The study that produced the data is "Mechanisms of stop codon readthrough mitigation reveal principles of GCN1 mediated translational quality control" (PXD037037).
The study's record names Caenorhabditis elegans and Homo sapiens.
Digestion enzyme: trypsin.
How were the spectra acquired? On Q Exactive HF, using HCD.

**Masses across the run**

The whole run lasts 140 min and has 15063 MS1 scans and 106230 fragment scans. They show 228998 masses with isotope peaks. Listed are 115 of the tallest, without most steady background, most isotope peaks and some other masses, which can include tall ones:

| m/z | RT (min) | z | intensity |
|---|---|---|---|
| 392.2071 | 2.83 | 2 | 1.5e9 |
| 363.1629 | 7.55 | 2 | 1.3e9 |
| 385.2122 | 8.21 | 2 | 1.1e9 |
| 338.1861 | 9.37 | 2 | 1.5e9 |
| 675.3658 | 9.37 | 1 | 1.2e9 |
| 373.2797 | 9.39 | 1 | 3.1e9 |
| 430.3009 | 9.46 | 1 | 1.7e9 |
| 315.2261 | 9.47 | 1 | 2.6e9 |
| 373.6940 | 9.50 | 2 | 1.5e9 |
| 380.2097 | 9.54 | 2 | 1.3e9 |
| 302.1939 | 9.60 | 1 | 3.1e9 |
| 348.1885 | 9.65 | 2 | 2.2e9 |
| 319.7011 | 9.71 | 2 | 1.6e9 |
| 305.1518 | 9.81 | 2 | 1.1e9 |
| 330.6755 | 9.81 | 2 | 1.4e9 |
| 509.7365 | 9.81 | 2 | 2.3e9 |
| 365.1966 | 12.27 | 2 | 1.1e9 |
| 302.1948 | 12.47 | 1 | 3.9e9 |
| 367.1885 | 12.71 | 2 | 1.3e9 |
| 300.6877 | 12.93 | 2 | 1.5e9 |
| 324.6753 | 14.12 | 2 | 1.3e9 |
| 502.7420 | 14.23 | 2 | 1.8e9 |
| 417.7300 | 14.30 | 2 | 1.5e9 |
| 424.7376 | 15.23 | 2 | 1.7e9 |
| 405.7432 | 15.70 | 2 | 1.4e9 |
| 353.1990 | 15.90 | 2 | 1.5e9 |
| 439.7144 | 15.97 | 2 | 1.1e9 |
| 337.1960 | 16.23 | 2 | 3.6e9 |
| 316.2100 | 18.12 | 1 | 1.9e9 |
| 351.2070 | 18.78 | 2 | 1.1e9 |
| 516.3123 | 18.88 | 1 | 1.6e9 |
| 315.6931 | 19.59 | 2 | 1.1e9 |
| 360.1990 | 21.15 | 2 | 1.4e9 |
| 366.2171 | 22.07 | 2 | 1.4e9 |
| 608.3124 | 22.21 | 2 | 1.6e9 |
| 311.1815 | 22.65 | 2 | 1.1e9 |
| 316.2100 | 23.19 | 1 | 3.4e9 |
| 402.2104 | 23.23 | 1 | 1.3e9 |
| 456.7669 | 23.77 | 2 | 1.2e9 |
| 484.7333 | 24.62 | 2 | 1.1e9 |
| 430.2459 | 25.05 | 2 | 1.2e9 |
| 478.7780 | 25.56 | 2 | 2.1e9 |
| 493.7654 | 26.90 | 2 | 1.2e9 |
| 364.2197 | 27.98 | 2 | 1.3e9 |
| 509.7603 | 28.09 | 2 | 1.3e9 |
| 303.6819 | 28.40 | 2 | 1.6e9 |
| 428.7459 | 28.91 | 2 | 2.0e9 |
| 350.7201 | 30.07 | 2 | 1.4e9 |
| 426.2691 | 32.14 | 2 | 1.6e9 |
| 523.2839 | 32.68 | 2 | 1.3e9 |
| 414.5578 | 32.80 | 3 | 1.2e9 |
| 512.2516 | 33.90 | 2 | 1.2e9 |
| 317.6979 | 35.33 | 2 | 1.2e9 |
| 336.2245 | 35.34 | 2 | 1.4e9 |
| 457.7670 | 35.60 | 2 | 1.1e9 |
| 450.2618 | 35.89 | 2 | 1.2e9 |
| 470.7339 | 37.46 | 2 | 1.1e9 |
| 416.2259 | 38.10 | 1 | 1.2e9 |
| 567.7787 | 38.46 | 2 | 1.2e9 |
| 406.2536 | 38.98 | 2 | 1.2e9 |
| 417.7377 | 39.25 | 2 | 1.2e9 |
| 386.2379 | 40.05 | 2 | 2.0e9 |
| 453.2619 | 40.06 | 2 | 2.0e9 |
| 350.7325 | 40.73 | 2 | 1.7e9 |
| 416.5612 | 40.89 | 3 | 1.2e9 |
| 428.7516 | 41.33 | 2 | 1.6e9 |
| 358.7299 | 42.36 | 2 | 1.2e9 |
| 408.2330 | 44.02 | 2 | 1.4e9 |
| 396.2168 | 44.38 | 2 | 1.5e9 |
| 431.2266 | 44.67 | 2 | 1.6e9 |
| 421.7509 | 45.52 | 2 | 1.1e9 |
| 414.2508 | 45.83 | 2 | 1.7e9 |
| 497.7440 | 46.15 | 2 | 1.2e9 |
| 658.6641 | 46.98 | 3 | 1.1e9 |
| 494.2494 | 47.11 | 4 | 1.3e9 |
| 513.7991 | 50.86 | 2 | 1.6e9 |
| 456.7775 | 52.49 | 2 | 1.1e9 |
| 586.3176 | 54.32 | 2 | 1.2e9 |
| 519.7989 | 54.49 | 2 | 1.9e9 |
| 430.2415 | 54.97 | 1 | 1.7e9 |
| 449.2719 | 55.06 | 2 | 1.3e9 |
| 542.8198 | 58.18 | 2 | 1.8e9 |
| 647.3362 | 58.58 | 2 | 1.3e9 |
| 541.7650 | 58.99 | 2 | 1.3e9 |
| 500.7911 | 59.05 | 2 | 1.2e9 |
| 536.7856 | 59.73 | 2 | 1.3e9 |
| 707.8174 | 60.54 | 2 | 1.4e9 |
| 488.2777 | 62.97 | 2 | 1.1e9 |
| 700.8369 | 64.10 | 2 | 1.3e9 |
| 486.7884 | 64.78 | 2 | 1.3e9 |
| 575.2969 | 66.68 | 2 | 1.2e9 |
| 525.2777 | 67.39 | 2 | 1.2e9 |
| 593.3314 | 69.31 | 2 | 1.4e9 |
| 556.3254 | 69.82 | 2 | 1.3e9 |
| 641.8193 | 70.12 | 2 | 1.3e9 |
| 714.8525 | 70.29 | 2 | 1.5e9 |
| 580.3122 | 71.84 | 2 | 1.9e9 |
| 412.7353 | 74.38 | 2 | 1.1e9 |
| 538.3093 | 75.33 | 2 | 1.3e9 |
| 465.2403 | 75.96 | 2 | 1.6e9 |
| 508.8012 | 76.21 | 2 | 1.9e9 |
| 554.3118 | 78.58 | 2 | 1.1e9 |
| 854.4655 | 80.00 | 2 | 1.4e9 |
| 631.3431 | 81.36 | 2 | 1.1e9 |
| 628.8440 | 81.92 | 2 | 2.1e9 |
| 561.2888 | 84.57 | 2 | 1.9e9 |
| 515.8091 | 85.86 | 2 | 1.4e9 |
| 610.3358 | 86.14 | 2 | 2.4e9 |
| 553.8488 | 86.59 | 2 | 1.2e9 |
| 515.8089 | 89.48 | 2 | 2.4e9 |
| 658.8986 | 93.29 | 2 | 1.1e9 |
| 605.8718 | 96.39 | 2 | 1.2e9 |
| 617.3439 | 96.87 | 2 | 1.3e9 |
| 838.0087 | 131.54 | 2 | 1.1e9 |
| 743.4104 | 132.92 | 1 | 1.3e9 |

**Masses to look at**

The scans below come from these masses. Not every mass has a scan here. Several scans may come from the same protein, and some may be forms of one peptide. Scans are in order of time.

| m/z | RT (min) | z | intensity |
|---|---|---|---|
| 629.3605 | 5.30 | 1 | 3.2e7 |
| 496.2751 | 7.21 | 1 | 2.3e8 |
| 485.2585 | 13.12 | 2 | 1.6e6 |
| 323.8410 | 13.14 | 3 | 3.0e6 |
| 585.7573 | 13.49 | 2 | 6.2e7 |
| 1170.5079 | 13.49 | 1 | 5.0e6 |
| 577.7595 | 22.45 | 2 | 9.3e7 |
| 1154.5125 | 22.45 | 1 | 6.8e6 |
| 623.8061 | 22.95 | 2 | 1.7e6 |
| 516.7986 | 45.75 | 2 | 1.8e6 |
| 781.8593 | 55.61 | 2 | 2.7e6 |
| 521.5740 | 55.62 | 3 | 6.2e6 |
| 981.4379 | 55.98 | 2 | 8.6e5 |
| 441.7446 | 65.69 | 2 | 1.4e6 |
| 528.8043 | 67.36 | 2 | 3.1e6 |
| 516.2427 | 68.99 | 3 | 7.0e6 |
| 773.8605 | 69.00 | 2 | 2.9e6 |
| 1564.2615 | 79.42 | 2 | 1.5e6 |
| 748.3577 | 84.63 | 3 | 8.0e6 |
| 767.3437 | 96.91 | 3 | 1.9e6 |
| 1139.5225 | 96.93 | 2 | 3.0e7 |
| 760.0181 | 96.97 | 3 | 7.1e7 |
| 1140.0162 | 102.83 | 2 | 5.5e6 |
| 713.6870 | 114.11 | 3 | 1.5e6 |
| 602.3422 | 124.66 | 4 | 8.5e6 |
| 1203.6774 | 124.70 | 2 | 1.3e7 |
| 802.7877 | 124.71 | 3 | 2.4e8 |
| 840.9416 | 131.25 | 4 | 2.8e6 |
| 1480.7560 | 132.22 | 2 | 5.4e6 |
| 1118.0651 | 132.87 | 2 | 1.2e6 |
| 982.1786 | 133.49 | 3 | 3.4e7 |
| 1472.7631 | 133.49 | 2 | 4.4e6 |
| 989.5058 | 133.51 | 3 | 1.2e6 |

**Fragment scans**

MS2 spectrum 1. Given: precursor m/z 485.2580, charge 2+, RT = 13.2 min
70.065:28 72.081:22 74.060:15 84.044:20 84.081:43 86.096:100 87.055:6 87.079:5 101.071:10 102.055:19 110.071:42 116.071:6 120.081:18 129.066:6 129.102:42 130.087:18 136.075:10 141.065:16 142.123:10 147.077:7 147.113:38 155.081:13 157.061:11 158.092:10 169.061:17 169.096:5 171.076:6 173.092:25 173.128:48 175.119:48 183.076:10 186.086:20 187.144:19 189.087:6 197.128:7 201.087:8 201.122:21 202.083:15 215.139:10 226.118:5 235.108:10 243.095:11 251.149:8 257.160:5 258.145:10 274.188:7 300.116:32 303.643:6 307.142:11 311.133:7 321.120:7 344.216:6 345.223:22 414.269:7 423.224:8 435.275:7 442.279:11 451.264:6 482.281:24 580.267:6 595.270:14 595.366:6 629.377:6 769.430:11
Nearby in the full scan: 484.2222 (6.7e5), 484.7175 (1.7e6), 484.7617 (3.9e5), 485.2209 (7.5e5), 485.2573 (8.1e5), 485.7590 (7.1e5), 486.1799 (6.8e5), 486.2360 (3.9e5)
Best match: EASSLHAVR
Reliability: almost certain
Source protein: Zinc finger CCCH domain-containing protein 3 (ZC3H3, Q8IXZ2, Homo sapiens)
Fragment assignments: 175.119: y1 | 274.188: y2 | 345.223: y3 | 482.281: y4 | 595.366: y5 | 769.430: y7 | 201.087: b2 | 158.092: y1-NH3 | 257.160: y2-NH3 | 183.076: b2-H2O | 102.055: a1 | 173.092: a2 | 72.081: imm V | 84.044: imm E-H2O | 86.096: imm L/I | 110.071: imm H

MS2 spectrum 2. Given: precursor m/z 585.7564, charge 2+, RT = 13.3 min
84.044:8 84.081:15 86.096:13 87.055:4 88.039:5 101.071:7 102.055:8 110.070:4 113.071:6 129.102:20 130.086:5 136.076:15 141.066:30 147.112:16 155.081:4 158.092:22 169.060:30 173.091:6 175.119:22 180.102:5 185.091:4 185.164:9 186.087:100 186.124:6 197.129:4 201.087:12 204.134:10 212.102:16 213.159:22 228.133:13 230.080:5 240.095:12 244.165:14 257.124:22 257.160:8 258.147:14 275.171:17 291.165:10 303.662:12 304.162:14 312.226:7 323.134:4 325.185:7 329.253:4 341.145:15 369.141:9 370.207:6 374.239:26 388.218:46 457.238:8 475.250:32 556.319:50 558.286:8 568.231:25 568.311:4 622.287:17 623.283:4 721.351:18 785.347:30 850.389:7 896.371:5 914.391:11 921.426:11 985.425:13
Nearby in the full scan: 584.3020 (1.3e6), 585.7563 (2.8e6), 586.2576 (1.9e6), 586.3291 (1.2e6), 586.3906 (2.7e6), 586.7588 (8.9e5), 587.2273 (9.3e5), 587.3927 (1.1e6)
Best match: ANAEYM[Oxidation]SPSGK
Reliability: almost certain
Source protein: Metaxin-2 (MTX2, O75431, Homo sapiens)
Fragment assignments: 147.112: y1 | 204.134: y2 | 291.165: y3 | 388.218: y4 | 475.250: y5 | 622.287: y6 | 785.347: y7 | 914.391: y8 | 985.425: y9 | 186.087: b2 | 257.124: b3 | 129.102: y1-H2O | 130.086: y1-NH3 | 186.124: y2-H2O | 370.207: y4-H2O | 457.238: y5-H2O | 558.286: y6-CH4SO | 721.351: y7-CH4SO | 850.389: y8-CH4SO | 896.371: y8-H2O | 921.426: y9-CH4SO | 169.060: b2-NH3 | 240.095: b3-NH3 | 369.141: b4-NH3 | 158.092: a2 | 173.091: AE-CO internal | 185.091: SP internal | 201.087: AE internal | 84.044: imm E-H2O | 84.081: imm K-NH3 | 87.055: imm N | 102.055: imm E | 136.076: imm Y

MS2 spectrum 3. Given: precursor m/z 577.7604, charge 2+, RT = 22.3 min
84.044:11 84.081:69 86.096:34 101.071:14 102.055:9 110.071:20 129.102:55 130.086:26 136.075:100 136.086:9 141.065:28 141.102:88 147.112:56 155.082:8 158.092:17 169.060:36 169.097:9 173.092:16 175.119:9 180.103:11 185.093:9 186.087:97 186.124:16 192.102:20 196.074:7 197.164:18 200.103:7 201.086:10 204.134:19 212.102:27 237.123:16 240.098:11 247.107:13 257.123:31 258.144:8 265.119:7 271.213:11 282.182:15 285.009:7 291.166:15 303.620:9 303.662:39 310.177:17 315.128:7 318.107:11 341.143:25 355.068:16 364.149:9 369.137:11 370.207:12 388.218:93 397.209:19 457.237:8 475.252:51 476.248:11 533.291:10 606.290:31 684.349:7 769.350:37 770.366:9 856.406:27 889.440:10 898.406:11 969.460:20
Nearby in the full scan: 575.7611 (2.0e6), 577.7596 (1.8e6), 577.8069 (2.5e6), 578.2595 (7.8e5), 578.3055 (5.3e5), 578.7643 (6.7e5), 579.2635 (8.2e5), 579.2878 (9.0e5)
Relative to scan 2, the neutral mass is about 15.99 Da lighter. Shared peaks include scan 2's b2, b3, y1, y2, y3, y4 and y5. Shifted by that mass: scan 2's y6 to 606.290, y7 to 769.350, y8 to 898.406.
Best match: ANAEYMSPSGK
Reliability: almost certain
Source protein: Metaxin-2 (MTX2, O75431, Homo sapiens)
Fragment assignments: 147.112: y1 | 204.134: y2 | 291.166: y3 | 388.218: y4 | 475.252: y5 | 606.290: y6 | 769.350: y7 | 898.406: y8 | 186.087: b2 | 257.123: b3 | 129.102: y1-H2O | 130.086: y1-NH3 | 186.124: y2-H2O | 370.207: y4-H2O | 457.237: y5-H2O | 169.060: b2-NH3 | 240.098: b3-NH3 | 369.137: b4-NH3 | 158.092: a2 | 173.092: AE-CO internal | 185.093: SP internal | 201.086: AE internal | 315.128: NAE internal | 364.149: AEY internal | 84.044: imm E-H2O | 84.081: imm K-NH3 | 102.055: imm E | 136.075: imm Y

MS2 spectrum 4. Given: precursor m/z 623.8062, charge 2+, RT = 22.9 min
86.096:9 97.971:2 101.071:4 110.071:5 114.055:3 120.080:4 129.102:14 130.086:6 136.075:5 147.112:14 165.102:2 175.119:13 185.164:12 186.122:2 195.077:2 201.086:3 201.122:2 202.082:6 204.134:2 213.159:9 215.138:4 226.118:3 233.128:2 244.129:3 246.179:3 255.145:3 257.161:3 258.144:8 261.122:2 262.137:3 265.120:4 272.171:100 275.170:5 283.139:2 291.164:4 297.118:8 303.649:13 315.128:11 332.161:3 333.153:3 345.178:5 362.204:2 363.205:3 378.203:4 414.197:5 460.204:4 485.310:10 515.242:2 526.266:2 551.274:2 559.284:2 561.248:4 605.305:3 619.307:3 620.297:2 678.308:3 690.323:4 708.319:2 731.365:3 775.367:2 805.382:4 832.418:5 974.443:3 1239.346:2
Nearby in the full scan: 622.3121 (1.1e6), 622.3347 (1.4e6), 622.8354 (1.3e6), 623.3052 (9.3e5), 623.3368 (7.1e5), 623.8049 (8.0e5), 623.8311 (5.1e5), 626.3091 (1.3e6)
Best match: unidentified

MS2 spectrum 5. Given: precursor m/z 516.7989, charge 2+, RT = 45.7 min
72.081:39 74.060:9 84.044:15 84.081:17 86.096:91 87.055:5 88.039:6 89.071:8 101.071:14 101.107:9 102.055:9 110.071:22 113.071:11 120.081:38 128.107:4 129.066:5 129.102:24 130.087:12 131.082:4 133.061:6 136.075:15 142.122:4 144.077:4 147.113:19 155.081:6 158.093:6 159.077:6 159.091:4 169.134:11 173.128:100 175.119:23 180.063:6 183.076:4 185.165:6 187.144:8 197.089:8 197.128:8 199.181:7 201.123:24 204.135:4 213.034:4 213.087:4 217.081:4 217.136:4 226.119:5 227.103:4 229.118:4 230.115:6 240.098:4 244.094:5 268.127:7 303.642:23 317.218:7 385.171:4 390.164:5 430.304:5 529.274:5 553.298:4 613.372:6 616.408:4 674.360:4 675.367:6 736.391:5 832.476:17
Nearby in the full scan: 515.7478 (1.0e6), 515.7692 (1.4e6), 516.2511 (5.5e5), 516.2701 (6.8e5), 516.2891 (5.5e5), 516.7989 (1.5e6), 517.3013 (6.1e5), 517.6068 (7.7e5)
Best match: TVSESVIAVK
Reliability: more likely than not
Source protein: Zinc finger CCCH domain-containing protein 3 (ZC3H3, Q8IXZ2, Homo sapiens), if the peptide is right
Fragment assignments: 147.113: y1 | 317.218: y3 | 430.304: y4 | 616.408: y6 | 832.476: y8 | 201.123: b2 | 129.102: y1-H2O | 130.087: y1-NH3 | 74.060: a1 | 173.128: a2 | 217.081: SE internal | 72.081: imm V | 84.044: imm E-H2O | 84.081: imm K-NH3 | 86.096: imm L/I | 101.107: imm K | 102.055: imm E

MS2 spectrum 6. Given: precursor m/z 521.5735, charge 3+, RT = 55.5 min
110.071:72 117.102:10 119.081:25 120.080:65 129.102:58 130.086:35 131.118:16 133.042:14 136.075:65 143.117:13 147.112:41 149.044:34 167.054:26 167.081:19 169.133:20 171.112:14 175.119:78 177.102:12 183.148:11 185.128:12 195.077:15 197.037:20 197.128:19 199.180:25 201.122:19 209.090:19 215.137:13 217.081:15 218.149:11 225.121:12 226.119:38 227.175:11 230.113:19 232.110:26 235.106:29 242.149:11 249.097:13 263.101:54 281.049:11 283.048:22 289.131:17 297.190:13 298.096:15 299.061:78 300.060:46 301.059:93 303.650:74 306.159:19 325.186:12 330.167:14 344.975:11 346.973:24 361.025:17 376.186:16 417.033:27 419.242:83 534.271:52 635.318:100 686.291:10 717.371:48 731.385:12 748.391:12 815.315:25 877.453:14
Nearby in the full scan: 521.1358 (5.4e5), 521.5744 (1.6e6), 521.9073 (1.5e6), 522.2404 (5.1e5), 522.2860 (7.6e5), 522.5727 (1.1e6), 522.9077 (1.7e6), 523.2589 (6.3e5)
Best match: LQHC[Carbamidomethyl]M[Oxidation]ELTDLMR
Reliability: almost certain
Source protein: Required for meiotic nuclear division protein 1 homolog (RMND1, Q9NWS8, Homo sapiens)
Fragment assignments: 175.119: y1 | 306.159: y2 | 419.242: y3 | 534.271: y4 | 635.318: y5 | 877.453: y7 | 242.149: b2 | 815.315: b6 | 289.131: y2-NH3 | 225.121: b2-NH3 | 686.291: b11-NH3++ | 330.167: LTD internal | 110.071: imm H | 133.042: imm C(cam)

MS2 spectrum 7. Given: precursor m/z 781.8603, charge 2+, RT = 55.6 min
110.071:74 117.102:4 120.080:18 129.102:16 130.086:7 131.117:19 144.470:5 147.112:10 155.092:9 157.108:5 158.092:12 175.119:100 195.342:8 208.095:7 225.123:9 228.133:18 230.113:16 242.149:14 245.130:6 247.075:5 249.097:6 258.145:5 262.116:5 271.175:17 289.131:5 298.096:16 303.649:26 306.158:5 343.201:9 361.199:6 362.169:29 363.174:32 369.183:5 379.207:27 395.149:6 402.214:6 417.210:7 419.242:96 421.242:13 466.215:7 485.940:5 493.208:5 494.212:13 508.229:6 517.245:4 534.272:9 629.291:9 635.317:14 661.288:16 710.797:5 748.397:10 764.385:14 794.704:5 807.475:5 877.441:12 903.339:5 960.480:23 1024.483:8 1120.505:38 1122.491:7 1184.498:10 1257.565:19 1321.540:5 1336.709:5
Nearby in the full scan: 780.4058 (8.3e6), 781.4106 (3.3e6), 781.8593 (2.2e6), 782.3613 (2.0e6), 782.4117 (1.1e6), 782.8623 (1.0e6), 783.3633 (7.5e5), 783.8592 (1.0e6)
Same neutral mass as scan 6, in a different charge state and at about the same time. Recurring here: scan 6's b2, y1, y2, y3, y4, y5 and y7.
Best match: LQHC[Carbamidomethyl]M[Oxidation]ELTDLMR
Reliability: almost certain
Source protein: Required for meiotic nuclear division protein 1 homolog (RMND1, Q9NWS8, Homo sapiens)
Fragment assignments: 175.119: y1 | 306.158: y2 | 419.242: y3 | 534.272: y4 | 635.317: y5 | 748.397: y6 | 877.441: y7 | 1024.483: y8 | 1184.498: y9 | 661.288: y10++ | 242.149: b2 | 379.207: b3 | 1257.565: b10 | 629.291: b10++ | 157.108: y1-H2O | 158.092: y1-NH3 | 289.131: y2-NH3 | 402.214: y3-NH3 | 517.245: y4-NH3 | 960.480: y8-CH4SO | 1120.505: y9-CH4SO | 225.123: b2-NH3 | 361.199: b3-H2O | 245.130: LM internal | 298.096: HC[Carbamidomethyl] internal | 110.071: imm H

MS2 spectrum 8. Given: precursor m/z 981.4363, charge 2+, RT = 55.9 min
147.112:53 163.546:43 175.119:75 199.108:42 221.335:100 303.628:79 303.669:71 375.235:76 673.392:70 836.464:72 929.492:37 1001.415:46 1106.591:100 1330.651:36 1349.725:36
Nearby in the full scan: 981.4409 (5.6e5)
Best match: C[Carbamidomethyl]SSMM[Oxidation]NQGNVYGQITVR via the M+1 peak
Reliability: about even
Other contenders: C[Carbamidomethyl]SSM[Oxidation]MNQGNVYGQITVR via the M+1 peak - less likely
Too few site-determining ions to place the modification firmly.
Source protein: Large ribosomal subunit protein mL45 (MRPL45, Q9BRJ2, Homo sapiens)
Fragment assignments for the first candidate: 175.119: y1 | 375.235: y3 | 673.392: y6 | 836.464: y7 | 1106.591: y10

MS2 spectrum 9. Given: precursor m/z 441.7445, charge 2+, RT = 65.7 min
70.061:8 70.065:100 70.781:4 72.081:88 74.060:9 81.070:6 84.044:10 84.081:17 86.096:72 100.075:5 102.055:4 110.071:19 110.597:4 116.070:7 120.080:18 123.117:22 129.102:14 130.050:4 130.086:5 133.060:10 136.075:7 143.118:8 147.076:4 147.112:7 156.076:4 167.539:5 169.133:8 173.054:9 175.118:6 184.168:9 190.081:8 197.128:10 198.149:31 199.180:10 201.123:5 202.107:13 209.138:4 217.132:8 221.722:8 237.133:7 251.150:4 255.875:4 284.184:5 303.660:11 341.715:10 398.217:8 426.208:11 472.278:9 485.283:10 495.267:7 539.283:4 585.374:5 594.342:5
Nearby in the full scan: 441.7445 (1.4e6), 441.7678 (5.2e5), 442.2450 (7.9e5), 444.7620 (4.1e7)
Best match: VPFIHVGN
Reliability: more likely than not
Source protein: Metaxin-2 (MTX2, O75431, Homo sapiens), if the peptide is right
Fragment assignments: 133.060: y1 | 190.081: y2 | 426.208: y4 | 197.128: b2 | 594.342: b5 | 173.054: y2-NH3 | 169.133: a2 | 209.138: HV-CO internal | 237.133: HV internal | 251.150: IH internal | 398.217: FIH internal | 495.267: PFIH internal | 70.065: imm P | 72.081: imm V | 86.096: imm L/I | 110.071: imm H | 120.080: imm F

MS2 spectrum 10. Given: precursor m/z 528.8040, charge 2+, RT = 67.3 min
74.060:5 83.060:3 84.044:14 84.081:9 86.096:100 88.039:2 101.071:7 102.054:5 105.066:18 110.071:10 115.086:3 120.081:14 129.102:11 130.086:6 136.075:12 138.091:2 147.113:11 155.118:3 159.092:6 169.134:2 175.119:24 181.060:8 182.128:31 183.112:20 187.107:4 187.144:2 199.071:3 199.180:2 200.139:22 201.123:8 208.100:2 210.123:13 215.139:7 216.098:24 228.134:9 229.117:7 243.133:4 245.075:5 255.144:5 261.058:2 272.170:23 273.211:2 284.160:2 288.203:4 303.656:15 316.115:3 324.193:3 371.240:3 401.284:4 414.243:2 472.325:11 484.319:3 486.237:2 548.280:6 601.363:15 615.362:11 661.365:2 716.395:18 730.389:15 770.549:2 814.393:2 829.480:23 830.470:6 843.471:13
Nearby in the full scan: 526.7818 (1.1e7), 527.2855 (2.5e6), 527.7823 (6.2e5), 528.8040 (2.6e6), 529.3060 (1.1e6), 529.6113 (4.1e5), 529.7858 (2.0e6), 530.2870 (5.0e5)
Best match: QVLDEALLR
Reliability: almost certain
Source protein: Mitochondrial mRNA pseudouridine synthase RPUSD3 (RPUSD3, Q6P087, Homo sapiens)
Fragment assignments: 175.119: y1 | 288.203: y2 | 401.284: y3 | 472.325: y4 | 601.363: y5 | 716.395: y6 | 829.480: y7 | 228.134: b2 | 210.123: b2-H2O | 324.193: b3-NH3 | 101.071: a1 | 200.139: a2 | 316.115: DEA internal | 84.044: imm E-H2O | 86.096: imm L/I | 88.039: imm D | 102.054: imm E
Another precursor seems to contribute: SQIDMLVPR/2 at m/z 529.79, with 216.098: b2 | 272.170: y2 | 371.240: y3 | 615.362: y5 | 730.389: y6 | 843.471: y7

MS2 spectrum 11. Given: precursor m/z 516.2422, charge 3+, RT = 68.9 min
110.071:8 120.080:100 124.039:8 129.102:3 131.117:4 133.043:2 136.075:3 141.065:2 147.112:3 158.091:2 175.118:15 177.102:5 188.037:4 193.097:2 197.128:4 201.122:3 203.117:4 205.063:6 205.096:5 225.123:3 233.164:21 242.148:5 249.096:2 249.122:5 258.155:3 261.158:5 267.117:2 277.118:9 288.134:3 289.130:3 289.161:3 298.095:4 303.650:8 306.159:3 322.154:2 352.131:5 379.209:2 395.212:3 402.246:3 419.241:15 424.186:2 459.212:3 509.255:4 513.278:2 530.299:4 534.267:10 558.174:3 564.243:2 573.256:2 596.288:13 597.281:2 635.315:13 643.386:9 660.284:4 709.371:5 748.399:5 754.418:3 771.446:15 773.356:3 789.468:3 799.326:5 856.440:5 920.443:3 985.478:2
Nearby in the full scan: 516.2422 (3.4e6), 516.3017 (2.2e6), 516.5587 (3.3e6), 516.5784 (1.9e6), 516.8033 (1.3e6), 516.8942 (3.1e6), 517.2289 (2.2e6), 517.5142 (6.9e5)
Relative to scan 6, this peptide measures about 15.99 Da lighter. Shared peaks include scan 6's b2, y1, y2, y3, y4 and y5. Shifted by that mass: scan 6's b6 to 799.326.
Best match: LQHC[Carbamidomethyl]MELTDLMR
Reliability: almost certain
Source protein: Required for meiotic nuclear division protein 1 homolog (RMND1, Q9NWS8, Homo sapiens)
Fragment assignments: 175.118: y1 | 306.159: y2 | 419.241: y3 | 534.267: y4 | 635.315: y5 | 748.399: y6 | 242.148: b2 | 379.209: b3 | 799.326: b6 | 158.091: y1-NH3 | 289.130: y2-NH3 | 225.123: b2-NH3 | 558.174: HC[Carbamidomethyl]ME internal | 110.071: imm H | 133.043: imm C(cam)

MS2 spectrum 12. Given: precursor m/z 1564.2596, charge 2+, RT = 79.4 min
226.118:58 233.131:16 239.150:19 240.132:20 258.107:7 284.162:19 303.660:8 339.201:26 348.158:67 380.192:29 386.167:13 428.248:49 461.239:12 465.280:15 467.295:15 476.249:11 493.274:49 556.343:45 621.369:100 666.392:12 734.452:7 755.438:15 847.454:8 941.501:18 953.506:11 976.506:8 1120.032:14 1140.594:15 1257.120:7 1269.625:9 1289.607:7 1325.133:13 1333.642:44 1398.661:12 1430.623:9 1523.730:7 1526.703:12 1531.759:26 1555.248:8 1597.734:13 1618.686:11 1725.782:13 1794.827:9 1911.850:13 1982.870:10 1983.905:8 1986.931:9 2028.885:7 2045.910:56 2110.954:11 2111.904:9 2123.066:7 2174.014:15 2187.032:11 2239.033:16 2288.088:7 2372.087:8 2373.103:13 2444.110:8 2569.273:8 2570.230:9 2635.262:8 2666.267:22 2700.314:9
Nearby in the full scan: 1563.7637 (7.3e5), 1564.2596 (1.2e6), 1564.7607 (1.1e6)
Best match: TVM[Oxidation]IPGPQLKPEEEYEEAQGEAQKPQLA via the M+1 peak
Reliability: highly likely
Source protein: Large ribosomal subunit protein mL45 (MRPL45, Q9BRJ2, Homo sapiens)
Fragment assignments: 428.248: y4 | 556.343: y5 | 755.438: y7 | 941.501: y9 | 1140.594: y11 | 1269.625: y12 | 1398.661: y13 | 2045.910: y18 | 2174.014: y19 | 2666.267: y24 | 1333.642: y24++ | 348.158: b3 | 461.239: b4 | 953.506: b9 | 1986.931: b17 | 2372.087: b21 | 2028.885: y18-NH3 | 1325.133: y24-NH3++ | 284.162: b3-CH4SO | 2635.262: b24-CH4SO | 1531.759: precursor-CH4SO++ | 1555.248: precursor-NH3++ | 258.107: GEA internal | 339.201: PQL internal | 380.192: PGPQ internal | 386.167: EAQG internal | 467.295: PQLK internal | 493.274: PGPQL internal | 621.369: PGPQLK internal | 2373.103: b21 isotope

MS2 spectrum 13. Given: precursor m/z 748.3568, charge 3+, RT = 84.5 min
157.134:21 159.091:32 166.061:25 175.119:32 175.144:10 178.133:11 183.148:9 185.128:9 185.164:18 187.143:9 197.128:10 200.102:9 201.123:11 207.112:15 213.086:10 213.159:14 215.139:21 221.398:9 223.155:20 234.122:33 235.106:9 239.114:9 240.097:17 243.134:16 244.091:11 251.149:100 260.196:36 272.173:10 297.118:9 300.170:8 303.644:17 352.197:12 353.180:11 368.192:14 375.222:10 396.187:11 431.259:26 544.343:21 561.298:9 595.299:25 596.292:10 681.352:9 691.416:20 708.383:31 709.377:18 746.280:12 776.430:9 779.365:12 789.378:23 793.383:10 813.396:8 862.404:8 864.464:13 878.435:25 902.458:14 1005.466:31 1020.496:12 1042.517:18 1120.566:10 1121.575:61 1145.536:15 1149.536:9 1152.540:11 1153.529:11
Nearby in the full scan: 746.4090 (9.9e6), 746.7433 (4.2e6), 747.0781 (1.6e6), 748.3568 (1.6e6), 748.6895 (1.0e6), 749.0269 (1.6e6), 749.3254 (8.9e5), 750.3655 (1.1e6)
Best match: LHTLVTEHC[Carbamidomethyl]FPDMTWDIK
Reliability: highly likely
Source protein: Large ribosomal subunit protein mL45 (MRPL45, Q9BRJ2, Homo sapiens)
Fragment assignments: 260.196: y2 | 375.222: y3 | 561.298: y4 | 793.383: y6 | 1005.466: y8 | 1152.540: y9 | 251.149: b2 | 352.197: b3 | 776.430: b7-H2O | 223.155: a2 | 746.280: PDMTWD internal | 159.091: imm W

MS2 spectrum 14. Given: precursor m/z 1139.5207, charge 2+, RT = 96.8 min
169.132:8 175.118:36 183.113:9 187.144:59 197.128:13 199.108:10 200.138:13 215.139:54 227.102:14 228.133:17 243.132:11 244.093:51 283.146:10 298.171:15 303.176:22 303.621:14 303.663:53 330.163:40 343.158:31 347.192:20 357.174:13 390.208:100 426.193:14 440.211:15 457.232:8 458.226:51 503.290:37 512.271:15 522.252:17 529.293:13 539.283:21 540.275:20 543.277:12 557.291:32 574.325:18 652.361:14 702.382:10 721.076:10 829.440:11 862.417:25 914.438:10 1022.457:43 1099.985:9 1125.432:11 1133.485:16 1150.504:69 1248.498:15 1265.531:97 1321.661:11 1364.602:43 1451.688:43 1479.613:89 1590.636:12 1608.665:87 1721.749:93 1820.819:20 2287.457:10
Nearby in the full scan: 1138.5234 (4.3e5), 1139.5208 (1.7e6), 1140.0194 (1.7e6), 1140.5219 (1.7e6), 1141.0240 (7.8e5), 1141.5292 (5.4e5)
Best match: TLDQVLEDVDQC[Carbamidomethyl]C[Carbamidomethyl]QALSQR
Reliability: almost certain
Source protein: Metaxin-2 (MTX2, O75431, Homo sapiens)
Fragment assignments: 175.118: y1 | 303.176: y2 | 390.208: y3 | 503.290: y4 | 574.325: y5 | 702.382: y6 | 862.417: y7 | 1022.457: y8 | 1150.504: y9 | 1265.531: y10 | 1364.602: y11 | 1479.613: y12 | 1608.665: y13 | 1721.749: y14 | 1820.819: y15 | 215.139: b2 | 330.163: b3 | 458.226: b4 | 557.291: b5 | 914.438: b8 | 1133.485: y9-NH3 | 1248.498: y10-NH3 | 1590.636: y13-H2O | 197.128: b2-H2O | 440.211: b4-H2O | 539.283: b5-H2O | 652.361: b6-H2O | 187.144: a2 | 529.293: a5 | 200.138: QV-CO internal | 228.133: QV internal | 243.132: LE internal | 244.093: DQ internal | 343.158: DQV internal | 357.174: LDQ internal

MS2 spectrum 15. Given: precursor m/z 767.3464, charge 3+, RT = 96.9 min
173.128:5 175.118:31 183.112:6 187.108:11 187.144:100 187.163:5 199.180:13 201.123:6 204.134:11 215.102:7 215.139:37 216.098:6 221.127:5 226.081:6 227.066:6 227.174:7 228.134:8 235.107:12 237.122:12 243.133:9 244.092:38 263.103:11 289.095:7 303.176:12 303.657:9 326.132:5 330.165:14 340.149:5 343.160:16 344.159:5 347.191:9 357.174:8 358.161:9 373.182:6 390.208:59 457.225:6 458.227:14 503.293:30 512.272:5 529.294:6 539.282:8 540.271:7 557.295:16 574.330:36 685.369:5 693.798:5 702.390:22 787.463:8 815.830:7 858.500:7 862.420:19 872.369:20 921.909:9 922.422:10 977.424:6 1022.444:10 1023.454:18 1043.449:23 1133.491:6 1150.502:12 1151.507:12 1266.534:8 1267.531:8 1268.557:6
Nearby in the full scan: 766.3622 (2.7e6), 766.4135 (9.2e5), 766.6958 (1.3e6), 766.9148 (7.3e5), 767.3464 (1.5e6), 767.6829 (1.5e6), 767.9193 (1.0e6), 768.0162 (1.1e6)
Compared with scan 14, the neutral mass is about 21.99 Da heavier. Recurring here: scan 14's y1, y2, y3, y4, y5, y6, y7 and y8.
Best match: TLDQVLEDVDQC[Carbamidomethyl]C[Carbamidomethyl]QALSQR with a sodium ion in place of a proton (+21.982 Da); the site is not settled
Reliability: highly likely
Source protein: Metaxin-2 (MTX2, O75431, Homo sapiens)
Fragment assignments: 175.118: y1 | 303.176: y2 | 390.208: y3 | 503.293: y4 | 574.330: y5 | 702.390: y6 | 862.420: y7 | 1022.444: y8 | 693.798: y11++ | 815.830: y13++ | 872.369: y14++ | 921.909: y15++ | 1043.449: y17++ | 215.139: b2 | 330.165: b3 | 458.227: b4 | 557.295: b5 | 373.182: y3-NH3 | 685.369: y6-NH3 | 977.424: y16-NH3++ | 539.282: b5-H2O | 540.271: b5-NH3 | 1133.491: b10-NH3 | 187.144: a2 | 529.294: a5 | 173.128: LS-CO internal | 183.112: LS-H2O internal | 187.108: DV-CO internal | 201.123: LS internal | 215.102: DV internal | 216.098: SQ internal | 228.134: QV internal | 243.133: LE internal | 244.092: DQ internal | 289.095: QC[Carbamidomethyl] internal | 340.149: LED-H2O internal | 343.160: DQV internal | 357.174: LDQ internal | 358.161: LED internal | 457.225: VLED internal

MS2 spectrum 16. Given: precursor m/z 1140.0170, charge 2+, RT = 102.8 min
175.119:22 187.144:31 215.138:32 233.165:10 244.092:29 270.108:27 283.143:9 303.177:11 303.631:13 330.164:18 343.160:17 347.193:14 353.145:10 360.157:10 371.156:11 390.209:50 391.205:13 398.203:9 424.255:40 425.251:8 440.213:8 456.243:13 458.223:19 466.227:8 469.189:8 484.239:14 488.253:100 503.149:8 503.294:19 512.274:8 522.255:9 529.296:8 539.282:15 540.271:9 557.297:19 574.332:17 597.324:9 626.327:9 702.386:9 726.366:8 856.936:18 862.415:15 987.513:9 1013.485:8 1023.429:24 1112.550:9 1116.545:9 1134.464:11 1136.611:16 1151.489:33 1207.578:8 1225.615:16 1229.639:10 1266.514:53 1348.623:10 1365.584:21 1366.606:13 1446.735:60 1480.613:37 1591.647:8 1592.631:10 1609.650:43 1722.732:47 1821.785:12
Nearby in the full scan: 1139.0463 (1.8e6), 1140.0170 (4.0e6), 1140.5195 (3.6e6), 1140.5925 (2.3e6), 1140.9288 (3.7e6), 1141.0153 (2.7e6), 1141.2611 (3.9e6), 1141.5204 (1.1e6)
Relative to scan 14, this peptide measures about 0.99 Da heavier. Shared peaks include scan 14's b5, y1, y2, y3, y4, y5, y6 and y7. Moved by the same mass: scan 14's y9 to 1151.489, y10 to 1266.514, y11 to 1365.584, y12 to 1480.613, y13 to 1609.650.
Best match: TLDQVLEDVDQ[Deamidated]C[Carbamidomethyl]C[Carbamidomethyl]QALSQR
Reliability: more likely than not
Other contenders: TLDQVLEDVDQC[Carbamidomethyl]C[Carbamidomethyl]Q[Deamidated]ALSQR - less likely
Too few site-determining ions to place the modification firmly.
Source protein: Metaxin-2 (MTX2, O75431, Homo sapiens)
Fragment assignments for the first candidate: 175.119: y1 | 303.177: y2 | 390.209: y3 | 503.294: y4 | 574.332: y5 | 702.386: y6 | 862.415: y7 | 1151.489: y9 | 1266.514: y10 | 1365.584: y11 | 1480.613: y12 | 1609.650: y13 | 1722.732: y14 | 1821.785: y15 | 215.138: b2 | 330.164: b3 | 458.223: b4 | 557.297: b5 | 1134.464: y9-NH3 | 1591.647: y13-H2O | 1592.631: y13-NH3 | 440.213: b4-H2O | 539.282: b5-H2O | 540.271: b5-NH3 | 187.144: a2 | 529.296: a5 | 244.092: DQ internal | 343.160: DQV internal | 456.243: LDQV internal

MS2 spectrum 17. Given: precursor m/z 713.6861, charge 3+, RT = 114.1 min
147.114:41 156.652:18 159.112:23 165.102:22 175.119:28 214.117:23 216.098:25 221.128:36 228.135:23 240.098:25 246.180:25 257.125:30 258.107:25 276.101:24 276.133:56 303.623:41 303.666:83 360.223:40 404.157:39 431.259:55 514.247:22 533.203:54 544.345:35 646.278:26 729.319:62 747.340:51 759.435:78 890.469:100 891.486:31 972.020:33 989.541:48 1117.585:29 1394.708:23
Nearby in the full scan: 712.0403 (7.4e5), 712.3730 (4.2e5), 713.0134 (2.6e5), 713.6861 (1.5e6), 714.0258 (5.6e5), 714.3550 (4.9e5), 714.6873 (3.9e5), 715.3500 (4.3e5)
Best match: M[Oxidation]QQEITFQQVMSQIANVK
Reliability: almost certain
Source protein: Mitochondrial calcium uniporter regulator 1 (MCUR1, Q96AQ8, Homo sapiens)
Fragment assignments: 147.114: y1 | 246.180: y2 | 360.223: y3 | 431.259: y4 | 544.345: y5 | 759.435: y7 | 890.469: y8 | 989.541: y9 | 1117.585: y10 | 276.101: b2 | 404.157: b3 | 533.203: b4 | 646.278: b5 | 747.340: b6 | 729.319: b6-H2O | 214.117: NV internal | 216.098: SQ internal | 228.135: QV internal | 240.098: QE-H2O internal | 257.125: QQ internal | 258.107: QE internal | 276.133: FQ internal

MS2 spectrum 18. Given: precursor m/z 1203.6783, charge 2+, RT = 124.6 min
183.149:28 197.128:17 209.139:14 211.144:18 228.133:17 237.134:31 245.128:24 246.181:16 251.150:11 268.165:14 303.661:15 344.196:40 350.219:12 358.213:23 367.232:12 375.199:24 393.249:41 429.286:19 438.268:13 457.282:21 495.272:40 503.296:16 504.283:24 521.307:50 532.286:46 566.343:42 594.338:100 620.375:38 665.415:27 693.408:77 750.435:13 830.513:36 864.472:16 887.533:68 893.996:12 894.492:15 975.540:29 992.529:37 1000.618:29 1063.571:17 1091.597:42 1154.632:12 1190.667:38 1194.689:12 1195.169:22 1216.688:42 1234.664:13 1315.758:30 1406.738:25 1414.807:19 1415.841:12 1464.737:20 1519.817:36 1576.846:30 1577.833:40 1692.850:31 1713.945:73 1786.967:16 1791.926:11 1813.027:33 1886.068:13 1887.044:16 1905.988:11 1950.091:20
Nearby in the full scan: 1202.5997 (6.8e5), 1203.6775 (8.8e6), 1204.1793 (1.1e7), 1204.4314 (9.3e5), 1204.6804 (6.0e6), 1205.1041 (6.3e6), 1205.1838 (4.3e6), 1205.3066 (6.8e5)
Best match: VPFIHVGNQVVSELGPIVQFVK
Reliability: almost certain
Source protein: Metaxin-2 (MTX2, O75431, Homo sapiens)
Fragment assignments: 246.181: y2 | 393.249: y3 | 521.307: y4 | 620.375: y5 | 830.513: y7 | 887.533: y8 | 1000.618: y9 | 1216.688: y11 | 1315.758: y12 | 1713.945: y16 | 1813.027: y17 | 1950.091: y18 | 975.540: y18++ | 197.128: b2 | 344.196: b3 | 457.282: b4 | 594.338: b5 | 693.408: b6 | 750.435: b7 | 864.472: b8 | 992.529: b9 | 1091.597: b10 | 1190.667: b11 | 1406.738: b13 | 1519.817: b14 | 1576.846: b15 | 1786.967: b17 | 893.996: b17++ | 503.296: y4-H2O | 504.283: y4-NH3 | 429.286: a4 | 566.343: a5 | 665.415: a6 | 1195.169: precursor-NH3++ | 183.149: PI-CO internal | 209.139: HV-CO internal | 211.144: PI internal | 228.133: QV internal | 237.134: HV internal | 245.128: PF internal | 251.150: IH internal | 268.165: LGP internal | 350.219: IHV internal | 358.213: PFI internal | 367.232: GPIV internal | 438.268: PIVQ internal | 495.272: PFIH internal | 894.492: b17++ isotope

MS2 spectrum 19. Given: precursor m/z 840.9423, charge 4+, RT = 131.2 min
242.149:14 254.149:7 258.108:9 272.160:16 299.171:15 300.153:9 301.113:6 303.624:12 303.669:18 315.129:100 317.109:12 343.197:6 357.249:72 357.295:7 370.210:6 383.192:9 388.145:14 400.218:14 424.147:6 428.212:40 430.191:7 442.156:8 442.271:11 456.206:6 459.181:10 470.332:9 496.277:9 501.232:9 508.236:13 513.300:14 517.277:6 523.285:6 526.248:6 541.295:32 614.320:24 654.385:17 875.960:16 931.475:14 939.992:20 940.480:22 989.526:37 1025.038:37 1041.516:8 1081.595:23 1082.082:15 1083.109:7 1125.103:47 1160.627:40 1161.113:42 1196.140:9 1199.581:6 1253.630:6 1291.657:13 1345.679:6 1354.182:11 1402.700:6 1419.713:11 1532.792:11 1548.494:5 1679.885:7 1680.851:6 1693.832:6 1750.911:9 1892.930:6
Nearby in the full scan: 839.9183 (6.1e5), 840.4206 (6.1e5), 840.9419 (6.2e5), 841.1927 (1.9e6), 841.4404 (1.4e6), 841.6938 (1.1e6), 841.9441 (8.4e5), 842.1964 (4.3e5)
Best match: GEQILLSDNAASLAVQAFLQM[Oxidation]CNLPIKVVCR
Reliability: more likely than not
Other contenders: GEQILLSDNAASLAVQAFLQMCNLP[Oxidation]IKVVCR - less likely
Too few site-determining ions to place the modification firmly.
Source protein: Metaxin-2 (MTX2, O75431, Homo sapiens)
Fragment assignments for the first candidate: 1291.657: y11 | 1419.713: y12 | 1532.792: y13 | 1679.885: y14 | 1750.911: y15 | 875.960: y15++ | 939.992: y16++ | 989.526: y17++ | 1025.038: y18++ | 1081.595: y19++ | 1125.103: y20++ | 1160.627: y21++ | 1196.140: y22++ | 1354.182: y25++ | 315.129: b3 | 428.212: b4 | 541.295: b5 | 654.385: b6 | 1041.516: b10 | 1199.581: b12 | 1402.700: y12-NH3 | 931.475: y16-NH3++ | 1345.679: y25-NH3++ | 523.285: b5-H2O | 400.218: a4 | 513.300: a5 | 242.149: QI internal | 254.149: ASL-H2O internal | 258.108: EQ internal | 272.160: ASL internal | 299.171: AVQ internal | 301.113: DNA internal | 317.109: SDN internal | 343.197: AASL internal | 370.210: AVQA internal | 388.145: SDNA internal | 430.191: LSDN internal

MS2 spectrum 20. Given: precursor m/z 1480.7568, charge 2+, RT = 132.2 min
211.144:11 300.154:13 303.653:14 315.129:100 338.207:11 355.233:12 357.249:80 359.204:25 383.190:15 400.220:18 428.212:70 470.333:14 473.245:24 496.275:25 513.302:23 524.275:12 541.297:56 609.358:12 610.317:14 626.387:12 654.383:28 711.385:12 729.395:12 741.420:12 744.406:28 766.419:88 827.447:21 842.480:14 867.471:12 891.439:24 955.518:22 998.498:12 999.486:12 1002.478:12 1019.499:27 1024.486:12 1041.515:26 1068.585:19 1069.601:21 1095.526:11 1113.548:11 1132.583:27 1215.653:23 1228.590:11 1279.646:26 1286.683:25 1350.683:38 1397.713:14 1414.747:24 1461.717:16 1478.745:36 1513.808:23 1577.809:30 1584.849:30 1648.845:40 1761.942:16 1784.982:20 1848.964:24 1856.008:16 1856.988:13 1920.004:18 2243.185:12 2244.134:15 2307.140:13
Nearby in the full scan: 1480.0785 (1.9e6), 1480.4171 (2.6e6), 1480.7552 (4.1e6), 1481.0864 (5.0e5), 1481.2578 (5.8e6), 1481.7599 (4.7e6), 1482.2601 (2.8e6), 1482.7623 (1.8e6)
Best match: GEQILLSDNAASLAVQAFLQM[Oxidation]C[Carbamidomethyl]NLPIK
Reliability: almost certain
Source protein: Metaxin-2 (MTX2, O75431, Homo sapiens)
Fragment assignments: 357.249: y3 | 470.333: y4 | 744.406: y6 | 891.439: y7 | 1019.499: y8 | 1132.583: y9 | 1279.646: y10 | 1350.683: y11 | 1478.745: y12 | 1577.809: y13 | 1648.845: y14 | 1761.942: y15 | 1848.964: y16 | 1920.004: y17 | 2307.140: y21 | 315.129: b3 | 428.212: b4 | 541.297: b5 | 654.383: b6 | 1041.515: b10 | 827.447: y7-CH4SO | 1002.478: y8-NH3 | 1068.585: y9-CH4SO | 1215.653: y10-CH4SO | 1286.683: y11-CH4SO | 1414.747: y12-CH4SO | 1461.717: y12-NH3 | 1513.808: y13-CH4SO | 1584.849: y14-CH4SO | 1856.008: y17-CH4SO | 524.275: b5-NH3 | 1024.486: b10-NH3 | 1095.526: b11-NH3 | 400.220: a4 | 513.302: a5 | 626.387: a6 | 211.144: LP internal | 355.233: QIL internal

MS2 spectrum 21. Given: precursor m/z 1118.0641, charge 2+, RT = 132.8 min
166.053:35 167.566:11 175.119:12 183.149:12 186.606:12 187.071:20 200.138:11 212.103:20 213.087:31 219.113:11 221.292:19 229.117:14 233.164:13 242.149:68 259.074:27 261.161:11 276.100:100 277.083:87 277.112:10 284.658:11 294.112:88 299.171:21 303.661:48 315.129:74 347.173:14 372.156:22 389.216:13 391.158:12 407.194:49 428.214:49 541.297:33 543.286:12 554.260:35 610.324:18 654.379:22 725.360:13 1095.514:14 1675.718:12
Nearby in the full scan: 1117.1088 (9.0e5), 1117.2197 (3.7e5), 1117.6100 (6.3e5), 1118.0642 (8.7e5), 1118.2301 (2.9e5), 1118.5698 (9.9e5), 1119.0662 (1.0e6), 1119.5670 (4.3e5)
Against scan 20, this peptide measures about 725.39 Da lighter. The peaks in common include that scan's b3, b4, b5 and b6. Moved by the same mass: that scan's y7 to 166.053 (y1 here), y8 to 294.112 (y2 here), y9 to 407.194 (y3 here), y10 to 554.260 (y4 here).
Best match: GEQILLSDNAASLAVQAFLQM[Oxidation]
Reliability: highly likely
Source protein: Metaxin-2 (MTX2, O75431, Homo sapiens)
Fragment assignments: 166.053: y1 | 294.112: y2 | 407.194: y3 | 554.260: y4 | 187.071: b2 | 315.129: b3 | 428.214: b4 | 541.297: b5 | 654.379: b6 | 276.100: y2-H2O | 277.083: y2-NH3 | 219.113: AF internal | 233.164: FL-CO internal | 242.149: QI internal | 261.161: FL internal | 299.171: AVQ internal | 347.173: QAF internal | 389.216: FLQ internal

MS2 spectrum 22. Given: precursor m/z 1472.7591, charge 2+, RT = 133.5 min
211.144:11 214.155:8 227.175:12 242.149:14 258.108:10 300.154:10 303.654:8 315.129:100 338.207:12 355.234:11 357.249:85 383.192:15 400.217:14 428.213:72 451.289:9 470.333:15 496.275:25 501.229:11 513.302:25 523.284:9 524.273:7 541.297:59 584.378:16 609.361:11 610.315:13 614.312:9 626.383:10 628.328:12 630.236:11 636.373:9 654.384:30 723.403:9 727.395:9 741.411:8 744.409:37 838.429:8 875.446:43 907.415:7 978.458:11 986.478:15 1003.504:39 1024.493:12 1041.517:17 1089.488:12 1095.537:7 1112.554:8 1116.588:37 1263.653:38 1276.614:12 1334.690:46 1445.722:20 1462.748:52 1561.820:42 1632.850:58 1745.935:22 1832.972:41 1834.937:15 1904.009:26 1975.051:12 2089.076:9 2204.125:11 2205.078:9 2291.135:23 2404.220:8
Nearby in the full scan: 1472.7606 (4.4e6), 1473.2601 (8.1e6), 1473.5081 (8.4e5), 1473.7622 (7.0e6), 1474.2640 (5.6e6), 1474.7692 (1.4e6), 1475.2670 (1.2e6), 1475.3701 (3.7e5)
Relative to scan 20, this peptide measures about 16.00 Da lighter. Recurring here: that scan's b3, b4, b5, b6, b10, y3, y4 and y6. Shifted by that mass: that scan's y7 to 875.446, y8 to 1003.504, y9 to 1116.588, y10 to 1263.653, y11 to 1334.690.
Best match: GEQILLSDNAASLAVQAFLQMC[Carbamidomethyl]NLPIK
Reliability: almost certain
Source protein: Metaxin-2 (MTX2, O75431, Homo sapiens)
Fragment assignments: 357.249: y3 | 470.333: y4 | 584.378: y5 | 744.409: y6 | 875.446: y7 | 1003.504: y8 | 1116.588: y9 | 1263.653: y10 | 1334.690: y11 | 1462.748: y12 | 1561.820: y13 | 1632.850: y14 | 1745.935: y15 | 1832.972: y16 | 1904.009: y17 | 1975.051: y18 | 2089.076: y19 | 2204.125: y20 | 2291.135: y21 | 2404.220: y22 | 315.129: b3 | 428.213: b4 | 541.297: b5 | 654.384: b6 | 741.411: b7 | 1041.517: b10 | 1112.554: b11 | 986.478: y8-NH3 | 1445.722: y12-NH3 | 523.284: b5-H2O | 524.273: b5-NH3 | 636.373: b6-H2O | 723.403: b7-H2O | 838.429: b8-H2O | 1024.493: b10-NH3 | 1095.537: b11-NH3 | 400.217: a4 | 513.302: a5 | 626.383: a6 | 211.144: LP internal | 214.155: QI-CO internal | 227.175: IL internal | 242.149: QI internal | 258.108: EQ internal | 355.234: QIL internal

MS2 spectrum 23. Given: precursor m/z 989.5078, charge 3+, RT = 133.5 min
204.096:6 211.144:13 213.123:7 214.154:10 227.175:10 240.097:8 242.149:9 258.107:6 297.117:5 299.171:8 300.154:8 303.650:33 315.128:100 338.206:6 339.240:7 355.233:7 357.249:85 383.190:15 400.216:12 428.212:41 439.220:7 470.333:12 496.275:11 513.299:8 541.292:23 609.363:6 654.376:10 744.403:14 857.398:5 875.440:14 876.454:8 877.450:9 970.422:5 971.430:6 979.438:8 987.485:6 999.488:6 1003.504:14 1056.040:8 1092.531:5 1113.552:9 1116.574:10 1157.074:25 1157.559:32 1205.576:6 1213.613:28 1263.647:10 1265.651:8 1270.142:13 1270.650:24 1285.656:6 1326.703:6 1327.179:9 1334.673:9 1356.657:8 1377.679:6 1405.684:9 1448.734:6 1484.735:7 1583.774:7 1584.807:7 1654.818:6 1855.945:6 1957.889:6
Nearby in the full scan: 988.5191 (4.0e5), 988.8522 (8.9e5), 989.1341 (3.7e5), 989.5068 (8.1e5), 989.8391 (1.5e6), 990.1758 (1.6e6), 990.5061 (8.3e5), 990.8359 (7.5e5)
Best match: no peptide assigned

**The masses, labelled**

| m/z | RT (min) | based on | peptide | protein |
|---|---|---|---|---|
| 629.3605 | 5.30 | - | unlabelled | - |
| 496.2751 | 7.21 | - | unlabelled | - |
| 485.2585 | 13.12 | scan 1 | EASSLHAVR | ZC3H3 |
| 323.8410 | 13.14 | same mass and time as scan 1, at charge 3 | EASSLHAVR | ZC3H3 |
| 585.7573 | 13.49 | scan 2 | ANAEYM[Oxidation]SPSGK | MTX2 |
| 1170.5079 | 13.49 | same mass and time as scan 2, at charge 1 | ANAEYM[Oxidation]SPSGK | MTX2 |
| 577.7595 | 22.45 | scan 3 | ANAEYMSPSGK | MTX2 |
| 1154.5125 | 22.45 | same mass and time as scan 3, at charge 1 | ANAEYMSPSGK | MTX2 |
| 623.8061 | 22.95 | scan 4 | unlabelled | - |
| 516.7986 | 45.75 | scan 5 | TVSESVIAVK (uncertain) | ZC3H3, if the peptide is right |
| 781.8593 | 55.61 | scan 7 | LQHC[Carbamidomethyl]M[Oxidation]ELTDLMR | RMND1 |
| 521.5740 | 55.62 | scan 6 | LQHC[Carbamidomethyl]M[Oxidation]ELTDLMR | RMND1 |
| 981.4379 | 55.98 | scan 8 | C[Carbamidomethyl]SSMM[Oxidation]NQGNVYGQITVR via the M+1 peak (site uncertain) | MRPL45 |
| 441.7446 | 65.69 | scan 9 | VPFIHVGN (uncertain) | MTX2, if the peptide is right |
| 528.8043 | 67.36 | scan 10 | QVLDEALLR | RPUSD3 |
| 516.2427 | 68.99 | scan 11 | LQHC[Carbamidomethyl]MELTDLMR | RMND1 |
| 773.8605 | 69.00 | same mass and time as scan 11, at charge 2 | LQHC[Carbamidomethyl]MELTDLMR | RMND1 |
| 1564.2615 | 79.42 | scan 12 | TVM[Oxidation]IPGPQLKPEEEYEEAQGEAQKPQLA via the M+1 peak | MRPL45 |
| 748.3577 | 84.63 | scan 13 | LHTLVTEHC[Carbamidomethyl]FPDMTWDIK | MRPL45 |
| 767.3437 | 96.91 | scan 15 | TLDQVLEDVDQC[Carbamidomethyl]C[Carbamidomethyl]QALSQR, carrying a sodium ion in place of a proton (+21.982 Da) at an undetermined site | MTX2 |
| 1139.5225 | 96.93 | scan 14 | TLDQVLEDVDQC[Carbamidomethyl]C[Carbamidomethyl]QALSQR | MTX2 |
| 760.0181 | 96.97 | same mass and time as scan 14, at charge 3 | TLDQVLEDVDQC[Carbamidomethyl]C[Carbamidomethyl]QALSQR | MTX2 |
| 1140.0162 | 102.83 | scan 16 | TLDQVLEDVDQ[Deamidated]C[Carbamidomethyl]C[Carbamidomethyl]QALSQR (site uncertain) | MTX2 |
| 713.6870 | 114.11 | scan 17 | M[Oxidation]QQEITFQQVMSQIANVK | MCUR1 |
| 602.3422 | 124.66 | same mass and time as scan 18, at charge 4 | VPFIHVGNQVVSELGPIVQFVK | MTX2 |
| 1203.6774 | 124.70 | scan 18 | VPFIHVGNQVVSELGPIVQFVK | MTX2 |
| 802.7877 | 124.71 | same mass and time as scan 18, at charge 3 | VPFIHVGNQVVSELGPIVQFVK | MTX2 |
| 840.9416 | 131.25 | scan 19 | GEQILLSDNAASLAVQAFLQM[Oxidation]CNLPIKVVCR (site uncertain) | MTX2 |
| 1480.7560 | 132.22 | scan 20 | GEQILLSDNAASLAVQAFLQM[Oxidation]C[Carbamidomethyl]NLPIK | MTX2 |
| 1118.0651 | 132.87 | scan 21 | GEQILLSDNAASLAVQAFLQM[Oxidation] | MTX2 |
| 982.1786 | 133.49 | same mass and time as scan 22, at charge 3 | GEQILLSDNAASLAVQAFLQMC[Carbamidomethyl]NLPIK | MTX2 |
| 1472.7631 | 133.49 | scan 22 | GEQILLSDNAASLAVQAFLQMC[Carbamidomethyl]NLPIK | MTX2 |
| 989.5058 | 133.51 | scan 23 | unlabelled | - |

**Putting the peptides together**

- Scans 2, 3, 14, 15, 16, 18, 19, 20, 21 and 22: 6 peptides of Metaxin-2 (MTX2, O75431, Homo sapiens). These scans cover residues 30-93 and 178-196 of its 263 residues. Scan 9 may belong here too.
- Scans 8, 12 and 13: 3 peptides of Large ribosomal subunit protein mL45 (MRPL45, Q9BRJ2, Homo sapiens). These scans cover residues 160-177, 199-215 and 279-306 of its 306 residues.